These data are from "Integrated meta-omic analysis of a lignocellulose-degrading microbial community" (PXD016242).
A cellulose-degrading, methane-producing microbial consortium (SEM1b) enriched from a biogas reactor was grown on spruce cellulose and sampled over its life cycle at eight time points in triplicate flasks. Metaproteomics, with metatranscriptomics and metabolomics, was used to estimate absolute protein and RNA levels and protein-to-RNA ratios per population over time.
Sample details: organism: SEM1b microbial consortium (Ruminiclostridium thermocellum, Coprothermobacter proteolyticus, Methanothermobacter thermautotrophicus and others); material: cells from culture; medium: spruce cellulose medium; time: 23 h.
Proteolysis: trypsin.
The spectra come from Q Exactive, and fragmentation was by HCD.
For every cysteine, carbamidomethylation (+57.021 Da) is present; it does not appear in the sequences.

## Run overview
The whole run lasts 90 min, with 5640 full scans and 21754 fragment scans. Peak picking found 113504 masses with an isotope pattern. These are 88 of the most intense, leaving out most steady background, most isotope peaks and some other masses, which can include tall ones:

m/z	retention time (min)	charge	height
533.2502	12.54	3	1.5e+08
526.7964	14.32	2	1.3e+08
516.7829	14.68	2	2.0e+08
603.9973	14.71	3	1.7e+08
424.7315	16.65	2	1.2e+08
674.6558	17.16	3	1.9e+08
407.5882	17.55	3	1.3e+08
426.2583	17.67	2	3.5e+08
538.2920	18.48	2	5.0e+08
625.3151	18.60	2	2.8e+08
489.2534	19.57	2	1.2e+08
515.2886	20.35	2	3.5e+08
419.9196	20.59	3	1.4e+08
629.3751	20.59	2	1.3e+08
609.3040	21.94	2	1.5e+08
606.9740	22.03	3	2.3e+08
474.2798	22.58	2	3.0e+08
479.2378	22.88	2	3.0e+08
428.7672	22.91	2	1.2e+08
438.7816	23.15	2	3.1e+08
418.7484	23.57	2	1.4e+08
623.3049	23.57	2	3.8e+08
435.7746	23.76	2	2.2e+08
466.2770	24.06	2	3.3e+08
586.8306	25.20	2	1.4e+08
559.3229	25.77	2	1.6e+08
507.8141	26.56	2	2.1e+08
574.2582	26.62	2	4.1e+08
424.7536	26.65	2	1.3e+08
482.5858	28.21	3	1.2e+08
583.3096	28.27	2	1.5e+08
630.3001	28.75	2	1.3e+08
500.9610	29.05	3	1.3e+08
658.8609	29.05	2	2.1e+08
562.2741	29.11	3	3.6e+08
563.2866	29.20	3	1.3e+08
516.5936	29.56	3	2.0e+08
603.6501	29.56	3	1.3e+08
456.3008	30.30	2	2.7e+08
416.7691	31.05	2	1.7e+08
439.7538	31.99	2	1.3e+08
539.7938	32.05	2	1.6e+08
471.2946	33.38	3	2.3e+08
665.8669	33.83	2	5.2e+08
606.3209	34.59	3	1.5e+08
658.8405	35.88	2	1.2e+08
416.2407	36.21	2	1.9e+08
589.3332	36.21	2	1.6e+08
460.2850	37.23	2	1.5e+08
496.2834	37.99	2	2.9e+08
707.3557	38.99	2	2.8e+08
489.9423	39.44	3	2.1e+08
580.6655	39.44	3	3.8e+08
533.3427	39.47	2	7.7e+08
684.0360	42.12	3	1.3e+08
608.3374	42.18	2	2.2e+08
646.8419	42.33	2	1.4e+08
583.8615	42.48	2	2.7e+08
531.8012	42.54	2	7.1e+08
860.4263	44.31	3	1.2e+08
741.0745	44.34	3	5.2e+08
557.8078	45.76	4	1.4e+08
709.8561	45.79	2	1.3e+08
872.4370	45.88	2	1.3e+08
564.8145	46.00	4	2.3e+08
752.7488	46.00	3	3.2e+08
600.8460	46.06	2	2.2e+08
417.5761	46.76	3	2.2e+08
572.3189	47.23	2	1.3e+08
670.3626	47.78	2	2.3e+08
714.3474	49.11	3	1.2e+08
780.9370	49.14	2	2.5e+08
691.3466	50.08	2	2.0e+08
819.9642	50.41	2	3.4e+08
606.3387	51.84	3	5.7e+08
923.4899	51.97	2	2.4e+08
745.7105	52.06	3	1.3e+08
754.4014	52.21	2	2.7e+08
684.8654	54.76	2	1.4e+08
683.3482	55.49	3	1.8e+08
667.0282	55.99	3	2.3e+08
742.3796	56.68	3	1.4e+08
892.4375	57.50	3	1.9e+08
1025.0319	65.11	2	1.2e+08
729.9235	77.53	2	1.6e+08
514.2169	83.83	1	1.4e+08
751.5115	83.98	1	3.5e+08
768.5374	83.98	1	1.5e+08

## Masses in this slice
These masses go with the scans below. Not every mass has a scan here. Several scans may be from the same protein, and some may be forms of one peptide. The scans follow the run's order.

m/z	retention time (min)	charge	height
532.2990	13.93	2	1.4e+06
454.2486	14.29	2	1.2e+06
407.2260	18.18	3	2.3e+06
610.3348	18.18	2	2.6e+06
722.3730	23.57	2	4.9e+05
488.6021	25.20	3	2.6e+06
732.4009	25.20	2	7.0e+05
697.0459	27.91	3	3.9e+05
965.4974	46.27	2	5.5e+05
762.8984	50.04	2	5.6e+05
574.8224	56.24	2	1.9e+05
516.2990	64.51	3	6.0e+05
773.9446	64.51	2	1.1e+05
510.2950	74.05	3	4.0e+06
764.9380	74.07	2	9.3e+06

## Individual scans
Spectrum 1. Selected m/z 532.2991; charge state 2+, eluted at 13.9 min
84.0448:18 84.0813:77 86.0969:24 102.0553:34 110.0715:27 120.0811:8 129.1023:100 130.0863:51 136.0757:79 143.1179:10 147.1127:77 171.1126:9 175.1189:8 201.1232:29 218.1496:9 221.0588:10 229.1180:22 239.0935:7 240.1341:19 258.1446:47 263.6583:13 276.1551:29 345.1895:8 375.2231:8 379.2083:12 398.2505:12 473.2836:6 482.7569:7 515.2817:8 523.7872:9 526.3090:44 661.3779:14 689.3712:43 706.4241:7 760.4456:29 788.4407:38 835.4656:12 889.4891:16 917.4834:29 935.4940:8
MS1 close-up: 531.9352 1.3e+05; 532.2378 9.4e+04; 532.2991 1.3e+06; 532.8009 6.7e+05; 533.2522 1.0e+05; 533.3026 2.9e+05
Top hit: RLQQYVEK
Reliability: firm
Lower-ranked matches: none found
Source protein: a variant or close relative of DUF1911 domain-containing protein (Cthe_1196, A3DEP9, Acetivibrio thermocellus)
What each peak is: {"147.1127": "y1", "276.1551": "y2", "375.2231": "y3", "398.2505": "b3", "526.3090": "b4", "263.6583": "b4++", "689.3712": "b5", "345.1895": "b5++", "788.4407": "b6", "917.4834": "b7", "129.1023": "y1-H2O", "130.0863": "y1-NH3", "258.1446": "y2-H2O", "661.3779": "a5", "760.4456": "a6", "889.4891": "a7", "523.7872": "parent-NH3++", "201.1232": "VE-CO internal", "229.1180": "VE internal", "84.0448": "immonium E-H2O", "84.0813": "immonium K-NH3", "86.0969": "immonium L/I", "102.0553": "immonium E", "136.0757": "immonium Y"}

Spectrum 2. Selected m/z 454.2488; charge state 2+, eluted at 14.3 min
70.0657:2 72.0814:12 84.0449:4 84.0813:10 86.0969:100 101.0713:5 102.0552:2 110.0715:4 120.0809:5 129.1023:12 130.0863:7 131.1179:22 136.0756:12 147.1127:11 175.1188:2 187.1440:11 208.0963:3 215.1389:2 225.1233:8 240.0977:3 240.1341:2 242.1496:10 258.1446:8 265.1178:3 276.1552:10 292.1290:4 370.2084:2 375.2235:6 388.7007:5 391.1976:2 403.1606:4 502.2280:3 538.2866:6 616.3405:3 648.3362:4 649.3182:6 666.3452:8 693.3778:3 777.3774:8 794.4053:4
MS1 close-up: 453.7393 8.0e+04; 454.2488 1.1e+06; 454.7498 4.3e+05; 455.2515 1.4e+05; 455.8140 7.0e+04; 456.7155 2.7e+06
Compared with scan 1, the neutral mass is about 156.10 Da lighter. The peaks in common include that scan's y1, y2 and y3. Moved by the same mass: that scan's b3 to 242.1496 (b2 here), b4 to 370.2084 (b3 here).
Top hit: LQQYVEK
Reliability: firm
Lower-ranked matches: none found
Source protein: a variant or close relative of DUF1911 domain-containing protein (Cthe_1196, A3DEP9, Acetivibrio thermocellus)
What each peak is: {"147.1127": "y1", "276.1552": "y2", "375.2235": "y3", "538.2866": "y4", "666.3452": "y5", "794.4053": "y6", "242.1496": "b2", "370.2084": "b3", "129.1023": "y1-H2O", "130.0863": "y1-NH3", "258.1446": "y2-H2O", "648.3362": "y5-H2O", "649.3182": "y5-NH3", "777.3774": "y6-NH3", "388.7007": "y6-H2O++", "225.1233": "b2-NH3", "292.1290": "QY internal", "391.1976": "QYV internal", "72.0814": "immonium V", "84.0449": "immonium E-H2O", "84.0813": "immonium K-NH3", "86.0969": "immonium L/I", "101.0713": "immonium Q", "102.0552": "immonium E", "136.0756": "immonium Y"}

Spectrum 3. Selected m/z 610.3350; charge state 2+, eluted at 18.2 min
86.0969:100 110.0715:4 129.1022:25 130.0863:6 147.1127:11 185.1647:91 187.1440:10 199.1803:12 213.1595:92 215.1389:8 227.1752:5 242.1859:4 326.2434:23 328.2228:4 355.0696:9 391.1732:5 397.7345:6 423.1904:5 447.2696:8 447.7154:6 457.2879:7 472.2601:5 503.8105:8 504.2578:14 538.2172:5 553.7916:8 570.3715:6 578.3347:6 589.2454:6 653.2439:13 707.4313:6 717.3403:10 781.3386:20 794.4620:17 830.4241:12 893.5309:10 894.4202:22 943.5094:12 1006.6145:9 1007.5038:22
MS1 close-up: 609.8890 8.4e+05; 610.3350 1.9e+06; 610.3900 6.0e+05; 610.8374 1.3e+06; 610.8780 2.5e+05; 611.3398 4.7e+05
Top hit: IVILKDDM[Oxidation]EK
Reliability: firm
Lower-ranked matches: none found
Source protein: DUF1911 domain-containing protein (Cthe_1196, A3DEP9, Acetivibrio thermocellus)
What each peak is: {"147.1127": "y1", "423.1904": "y3", "538.2172": "y4", "653.2439": "y5", "781.3386": "y6", "391.1732": "y6++", "894.4202": "y7", "447.7154": "y7++", "1007.5038": "y8", "504.2578": "y8++", "553.7916": "y9++", "213.1595": "b2", "326.2434": "b3", "129.1022": "y1-H2O", "130.0863": "y1-NH3", "589.2454": "y5-CH4SO", "717.3403": "y6-CH4SO", "830.4241": "y7-CH4SO", "943.5094": "y8-CH4SO", "472.2601": "y8-CH4SO++", "185.1647": "a2", "578.3347": "parent-CH4SO++", "199.1803": "IL-CO internal", "227.1752": "IL internal", "242.1859": "LK internal", "86.0969": "immonium L/I"}
Likely interfering peptide: TILVSHLGRPK [z=2] - b2 215.1389, b3 328.2228, y4 457.2879, y5 570.3715, y6 707.4313, y7 794.4620, y8 893.5309, y9 1006.6145

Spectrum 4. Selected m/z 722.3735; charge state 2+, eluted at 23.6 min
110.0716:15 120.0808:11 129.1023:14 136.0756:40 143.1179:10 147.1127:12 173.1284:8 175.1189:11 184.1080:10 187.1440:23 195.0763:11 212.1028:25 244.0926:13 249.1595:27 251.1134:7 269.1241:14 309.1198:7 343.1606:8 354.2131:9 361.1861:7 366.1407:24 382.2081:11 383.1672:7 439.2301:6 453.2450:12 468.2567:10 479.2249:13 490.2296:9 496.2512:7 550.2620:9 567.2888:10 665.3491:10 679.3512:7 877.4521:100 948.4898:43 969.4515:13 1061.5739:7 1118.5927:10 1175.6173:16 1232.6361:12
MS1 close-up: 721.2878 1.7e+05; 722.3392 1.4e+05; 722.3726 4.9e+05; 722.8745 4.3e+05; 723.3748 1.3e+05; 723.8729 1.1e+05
Top hit: NPGGGLAPTGGYVAGR
Reliability: firm
Lower-ranked matches: none found
Source protein: Aluminum resistance family protein (Cthe_0794, A3DDK0, Acetivibrio thermocellus)
What each peak is: {"175.1189": "y1", "679.3512": "y7", "877.4521": "y9", "439.2301": "y9++", "948.4898": "y10", "1061.5739": "y11", "1118.5927": "y12", "1175.6173": "y13", "1232.6361": "y14", "665.3491": "y15++", "212.1028": "b2", "269.1241": "b3", "383.1672": "b5", "496.2512": "b6", "567.2888": "b7", "195.0763": "b2-NH3", "251.1134": "b3-H2O", "309.1198": "b4-NH3", "366.1407": "b5-NH3", "479.2249": "b6-NH3", "550.2620": "b7-NH3", "184.1080": "a2", "468.2567": "a6", "382.2081": "PGGGL internal", "453.2450": "PGGGLA internal", "136.0756": "immonium Y"}

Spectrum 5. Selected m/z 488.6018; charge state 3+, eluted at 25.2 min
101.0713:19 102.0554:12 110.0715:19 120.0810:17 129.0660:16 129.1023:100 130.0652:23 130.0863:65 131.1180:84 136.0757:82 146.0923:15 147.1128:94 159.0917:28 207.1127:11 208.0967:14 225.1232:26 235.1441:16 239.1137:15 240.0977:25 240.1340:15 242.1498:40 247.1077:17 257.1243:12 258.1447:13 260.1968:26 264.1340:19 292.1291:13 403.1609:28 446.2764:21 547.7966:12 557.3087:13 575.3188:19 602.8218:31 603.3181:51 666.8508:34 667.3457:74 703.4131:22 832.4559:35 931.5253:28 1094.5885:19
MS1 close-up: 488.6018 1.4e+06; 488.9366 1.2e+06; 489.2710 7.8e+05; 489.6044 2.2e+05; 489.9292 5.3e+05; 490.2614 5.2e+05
Relative to scan 2, this peptide measures about 556.30 Da heavier. Recurring here: scan 2's b2 and y1. Shifted by that mass: scan 2's y2 to 832.4559 (y6 here), y3 to 931.5253 (y7 here), y4 to 1094.5885 (y8 here).
Top hit: LQQYVEKEWIK
Reliability: firm
Lower-ranked matches: none found
Source protein: a variant or close relative of DUF1911 domain-containing protein (Cthe_1196, A3DEP9, Acetivibrio thermocellus)
What each peak is: {"147.1128": "y1", "260.1968": "y2", "446.2764": "y3", "575.3188": "y4", "703.4131": "y5", "832.4559": "y6", "931.5253": "y7", "1094.5885": "y8", "547.7966": "y8++", "242.1498": "b2", "129.1023": "y1-H2O", "130.0863": "y1-NH3", "557.3087": "y4-H2O", "602.8218": "y9-H2O++", "603.3181": "y9-NH3++", "666.8508": "y10-H2O++", "667.3457": "y10-NH3++", "225.1232": "b2-NH3", "240.1340": "EK-H2O internal", "257.1243": "QQ internal", "258.1447": "EK internal", "264.1340": "QY-CO internal", "292.1291": "QY internal", "101.0713": "immonium Q", "102.0554": "immonium E", "136.0757": "immonium Y", "159.0917": "immonium W"}

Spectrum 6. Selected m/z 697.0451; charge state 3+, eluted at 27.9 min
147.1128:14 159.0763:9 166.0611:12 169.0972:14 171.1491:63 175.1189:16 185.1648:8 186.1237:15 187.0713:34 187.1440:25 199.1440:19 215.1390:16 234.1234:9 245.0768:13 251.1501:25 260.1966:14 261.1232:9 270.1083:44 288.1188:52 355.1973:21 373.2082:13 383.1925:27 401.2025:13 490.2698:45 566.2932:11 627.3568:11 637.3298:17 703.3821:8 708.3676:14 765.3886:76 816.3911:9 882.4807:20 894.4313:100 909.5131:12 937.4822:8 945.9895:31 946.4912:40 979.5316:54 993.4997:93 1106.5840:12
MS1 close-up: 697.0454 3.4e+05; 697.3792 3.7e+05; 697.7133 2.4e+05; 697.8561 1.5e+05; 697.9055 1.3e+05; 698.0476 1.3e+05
Top hit: VVDELQGPHHLDKDFVLK
Reliability: tentative
Lower-ranked matches: none found
Source protein: Amidohydrolase family (COPRO5265_1117, B5Y9H8, Coprothermobacter proteolyticus), if the peptide is right
What each peak is: {"147.1128": "y1", "260.1966": "y2", "703.3821": "y12++", "945.9895": "y16++", "199.1440": "b2", "937.4822": "y16-NH3++", "171.1491": "a2", "946.4912": "y16++ isotope"}

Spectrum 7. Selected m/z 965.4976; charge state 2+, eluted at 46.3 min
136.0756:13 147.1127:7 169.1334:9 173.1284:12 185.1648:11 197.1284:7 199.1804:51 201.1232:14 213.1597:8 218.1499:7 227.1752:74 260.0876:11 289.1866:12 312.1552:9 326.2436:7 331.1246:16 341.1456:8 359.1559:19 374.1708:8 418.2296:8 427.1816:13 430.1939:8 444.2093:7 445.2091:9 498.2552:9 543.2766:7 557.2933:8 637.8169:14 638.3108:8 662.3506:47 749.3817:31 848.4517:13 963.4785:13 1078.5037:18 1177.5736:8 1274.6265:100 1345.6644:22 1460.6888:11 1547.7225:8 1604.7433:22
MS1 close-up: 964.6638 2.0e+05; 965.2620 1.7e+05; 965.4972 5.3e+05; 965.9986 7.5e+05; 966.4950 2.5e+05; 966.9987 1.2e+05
Top hit: LLVGSDAPVDDVSPFEAAK
Reliability: firm
Lower-ranked matches: none found
Source protein: Amidohydrolase family (COPRO5265_1117, B5Y9H8, Coprothermobacter proteolyticus)
What each peak is: {"147.1127": "y1", "218.1499": "y2", "289.1866": "y3", "418.2296": "y4", "662.3506": "y6", "749.3817": "y7", "848.4517": "y8", "963.4785": "y9", "1078.5037": "y10", "1177.5736": "y11", "1274.6265": "y12", "637.8169": "y12++", "1345.6644": "y13", "1460.6888": "y14", "1547.7225": "y15", "1604.7433": "y16", "227.1752": "b2", "326.2436": "b3", "201.1232": "y2-NH3", "199.1804": "a2", "169.1334": "PV-CO internal", "185.1648": "LV-CO internal", "197.1284": "PV internal", "213.1597": "LV internal", "260.0876": "GSD internal", "312.1552": "PVD internal", "331.1246": "GSDA internal", "359.1559": "VGSD internal", "374.1708": "PFE internal", "427.1816": "PVDD internal", "445.2091": "PFEA internal"}

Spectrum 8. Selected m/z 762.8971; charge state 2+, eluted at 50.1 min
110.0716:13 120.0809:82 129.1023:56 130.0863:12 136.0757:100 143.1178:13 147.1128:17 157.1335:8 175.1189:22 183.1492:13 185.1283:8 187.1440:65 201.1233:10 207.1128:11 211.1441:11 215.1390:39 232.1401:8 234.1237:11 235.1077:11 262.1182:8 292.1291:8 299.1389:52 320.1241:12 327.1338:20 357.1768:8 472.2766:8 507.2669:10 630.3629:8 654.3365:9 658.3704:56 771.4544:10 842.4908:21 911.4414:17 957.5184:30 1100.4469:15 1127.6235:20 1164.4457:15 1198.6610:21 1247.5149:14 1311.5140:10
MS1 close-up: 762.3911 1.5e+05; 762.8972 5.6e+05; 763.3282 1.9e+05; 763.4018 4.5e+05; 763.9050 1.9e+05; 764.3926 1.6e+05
Top hit: YYAGIDAIPLCIR
Reliability: firm
Lower-ranked matches: none found
Source protein: Malate oxidoreductase (COPRO5265_0583, B5Y841, Coprothermobacter proteolyticus)
What each peak is: {"175.1189": "y1", "658.3704": "y5", "771.4544": "y6", "842.4908": "y7", "957.5184": "y8", "1127.6235": "y10", "1198.6610": "y11", "327.1338": "b2", "299.1389": "a2", "292.1291": "YAG internal", "357.1768": "AGID internal", "136.0757": "immonium Y"}

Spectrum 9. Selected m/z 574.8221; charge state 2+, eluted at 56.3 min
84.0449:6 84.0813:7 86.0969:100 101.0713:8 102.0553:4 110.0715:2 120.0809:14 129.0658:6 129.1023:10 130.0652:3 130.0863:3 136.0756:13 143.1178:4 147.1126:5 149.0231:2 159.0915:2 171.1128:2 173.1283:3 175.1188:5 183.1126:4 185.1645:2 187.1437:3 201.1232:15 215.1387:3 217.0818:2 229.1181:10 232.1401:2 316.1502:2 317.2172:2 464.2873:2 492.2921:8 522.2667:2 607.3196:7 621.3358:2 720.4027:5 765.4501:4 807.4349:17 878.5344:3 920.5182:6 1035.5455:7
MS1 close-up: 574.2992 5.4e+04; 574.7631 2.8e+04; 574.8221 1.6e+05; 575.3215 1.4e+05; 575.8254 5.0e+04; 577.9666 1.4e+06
Top hit: IDISLDFLGR
Reliability: firm
Lower-ranked matches: none found
Source protein: Isopentenyl-diphosphate delta-isomerase (fni, O26154, Methanothermobacter thermautotrophicus)
What each peak is: {"175.1188": "y1", "232.1401": "y2", "492.2921": "y4", "607.3196": "y5", "720.4027": "y6", "807.4349": "y7", "920.5182": "y8", "1035.5455": "y9", "229.1181": "b2", "201.1232": "a2", "143.1178": "LG-CO internal", "171.1128": "LG internal", "316.1502": "DIS internal", "86.0969": "immonium L/I", "120.0809": "immonium F"}

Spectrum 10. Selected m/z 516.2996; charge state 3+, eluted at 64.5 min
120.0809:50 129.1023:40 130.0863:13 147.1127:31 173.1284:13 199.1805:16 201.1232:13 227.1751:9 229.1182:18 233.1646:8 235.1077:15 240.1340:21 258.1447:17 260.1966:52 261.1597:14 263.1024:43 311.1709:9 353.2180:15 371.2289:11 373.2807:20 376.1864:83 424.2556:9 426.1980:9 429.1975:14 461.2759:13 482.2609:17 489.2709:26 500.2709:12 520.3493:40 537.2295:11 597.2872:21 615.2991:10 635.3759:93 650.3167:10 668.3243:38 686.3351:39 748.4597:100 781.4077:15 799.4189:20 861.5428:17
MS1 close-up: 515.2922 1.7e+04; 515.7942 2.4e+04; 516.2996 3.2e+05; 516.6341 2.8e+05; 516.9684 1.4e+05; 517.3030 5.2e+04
Top hit: Q[Deamidated]KIEDALIDFLLK
Reliability: firm
Lower-ranked matches: none found
Source protein: a variant or close relative of DUF1911 domain-containing protein (Cthe_1196, A3DEP9, Acetivibrio thermocellus)
What each peak is: {"147.1127": "y1", "260.1966": "y2", "373.2807": "y3", "520.3493": "y4", "635.3759": "y5", "748.4597": "y6", "861.5428": "y7", "258.1447": "b2", "371.2289": "b3", "500.2709": "b4", "615.2991": "b5", "686.3351": "b6", "799.4189": "b7", "129.1023": "y1-H2O", "130.0863": "y1-NH3", "240.1340": "b2-H2O", "353.2180": "b3-H2O", "482.2609": "b4-H2O", "597.2872": "b5-H2O", "668.3243": "b6-H2O", "781.4077": "b7-H2O", "199.1805": "LI-CO internal", "201.1232": "ID-CO internal", "227.1751": "LI internal", "229.1182": "ID internal", "233.1646": "FL-CO internal", "235.1077": "DF-CO internal", "261.1597": "FL internal", "263.1024": "DF internal", "376.1864": "IDF internal", "429.1975": "IEDA internal", "489.2709": "LIDF internal", "120.0809": "immonium F"}

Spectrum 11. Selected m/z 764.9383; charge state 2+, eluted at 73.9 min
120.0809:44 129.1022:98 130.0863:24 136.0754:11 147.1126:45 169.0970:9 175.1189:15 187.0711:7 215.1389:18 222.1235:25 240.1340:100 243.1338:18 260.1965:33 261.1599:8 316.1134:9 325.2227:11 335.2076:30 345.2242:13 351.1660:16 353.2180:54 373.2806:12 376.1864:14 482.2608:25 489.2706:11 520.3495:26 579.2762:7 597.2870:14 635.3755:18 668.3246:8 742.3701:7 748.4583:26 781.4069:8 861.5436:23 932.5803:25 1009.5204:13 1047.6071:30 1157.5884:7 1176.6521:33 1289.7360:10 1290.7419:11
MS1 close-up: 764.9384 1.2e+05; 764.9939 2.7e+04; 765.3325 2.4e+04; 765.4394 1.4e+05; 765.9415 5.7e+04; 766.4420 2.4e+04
Relative to scan 10, the neutral mass is about 18.01 Da lighter. Shared peaks include that scan's y1, y2, y3, y4, y5, y6 and y7. Shifted by that mass: that scan's b2 to 240.1340, b3 to 353.2180, b4 to 482.2608, b5 to 597.2870, b6 to 668.3246.
Top hit: [Gln->pyro-Glu]-QKIEDALIDFLLK
Reliability: firm
Lower-ranked matches: none found
Source protein: a variant or close relative of DUF1911 domain-containing protein (Cthe_1196, A3DEP9, Acetivibrio thermocellus)
What each peak is: {"147.1126": "y1", "260.1965": "y2", "373.2806": "y3", "520.3495": "y4", "635.3755": "y5", "748.4583": "y6", "861.5436": "y7", "932.5803": "y8", "1047.6071": "y9", "1176.6521": "y10", "1289.7360": "y11", "240.1340": "b2", "353.2180": "b3", "482.2608": "b4", "597.2870": "b5", "668.3246": "b6", "781.4069": "b7", "1009.5204": "b9", "129.1022": "y1-H2O", "130.0863": "y1-NH3", "222.1235": "b2-H2O", "335.2076": "b3-H2O", "579.2762": "b5-H2O", "325.2227": "a3", "187.0711": "DA internal", "215.1389": "IE-CO internal", "243.1338": "IE internal", "261.1599": "FL internal", "316.1134": "EDA internal", "376.1864": "IDF internal", "489.2706": "LIDF internal", "120.0809": "immonium F", "1290.7419": "y11 isotope"}

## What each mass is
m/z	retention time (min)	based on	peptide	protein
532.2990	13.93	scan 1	RLQQYVEK	a variant or close relative of DUF1911 domain-containing protein (A3DEP9)
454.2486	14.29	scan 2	LQQYVEK	a variant or close relative of DUF1911 domain-containing protein (A3DEP9)
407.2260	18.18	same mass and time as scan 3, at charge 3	IVILKDDM[Oxidation]EK	DUF1911 domain-containing protein (A3DEP9)
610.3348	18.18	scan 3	IVILKDDM[Oxidation]EK	DUF1911 domain-containing protein (A3DEP9)
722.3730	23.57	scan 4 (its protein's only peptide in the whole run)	NPGGGLAPTGGYVAGR	Aluminum resistance family protein (A3DDK0) (rests on one peptide)
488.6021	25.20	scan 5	LQQYVEKEWIK	a variant or close relative of DUF1911 domain-containing protein (A3DEP9)
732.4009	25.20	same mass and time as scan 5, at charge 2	LQQYVEKEWIK	a variant or close relative of DUF1911 domain-containing protein (A3DEP9)
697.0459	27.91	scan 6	VVDELQGPHHLDKDFVLK (uncertain)	Amidohydrolase family (B5Y9H8), if the peptide is right
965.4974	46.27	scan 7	LLVGSDAPVDDVSPFEAAK	Amidohydrolase family (B5Y9H8)
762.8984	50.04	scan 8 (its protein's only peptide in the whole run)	YYAGIDAIPLCIR	Malate oxidoreductase (B5Y841) (rests on one peptide)
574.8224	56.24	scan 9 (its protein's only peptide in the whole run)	IDISLDFLGR	fni (rests on one peptide)
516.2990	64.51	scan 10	Q[Deamidated]KIEDALIDFLLK	a variant or close relative of DUF1911 domain-containing protein (A3DEP9)
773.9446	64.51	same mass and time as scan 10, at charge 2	Q[Deamidated]KIEDALIDFLLK	a variant or close relative of DUF1911 domain-containing protein (A3DEP9)
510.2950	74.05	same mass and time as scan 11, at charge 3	[Gln->pyro-Glu]-QKIEDALIDFLLK	a variant or close relative of DUF1911 domain-containing protein (A3DEP9)
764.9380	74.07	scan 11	[Gln->pyro-Glu]-QKIEDALIDFLLK	a variant or close relative of DUF1911 domain-containing protein (A3DEP9)

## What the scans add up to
- Scans 1, 2, 3, 5, 10 and 11: 5 peptides of DUF1911 domain-containing protein (Cthe_1196, A3DEP9, Acetivibrio thermocellus) or of its close relatives.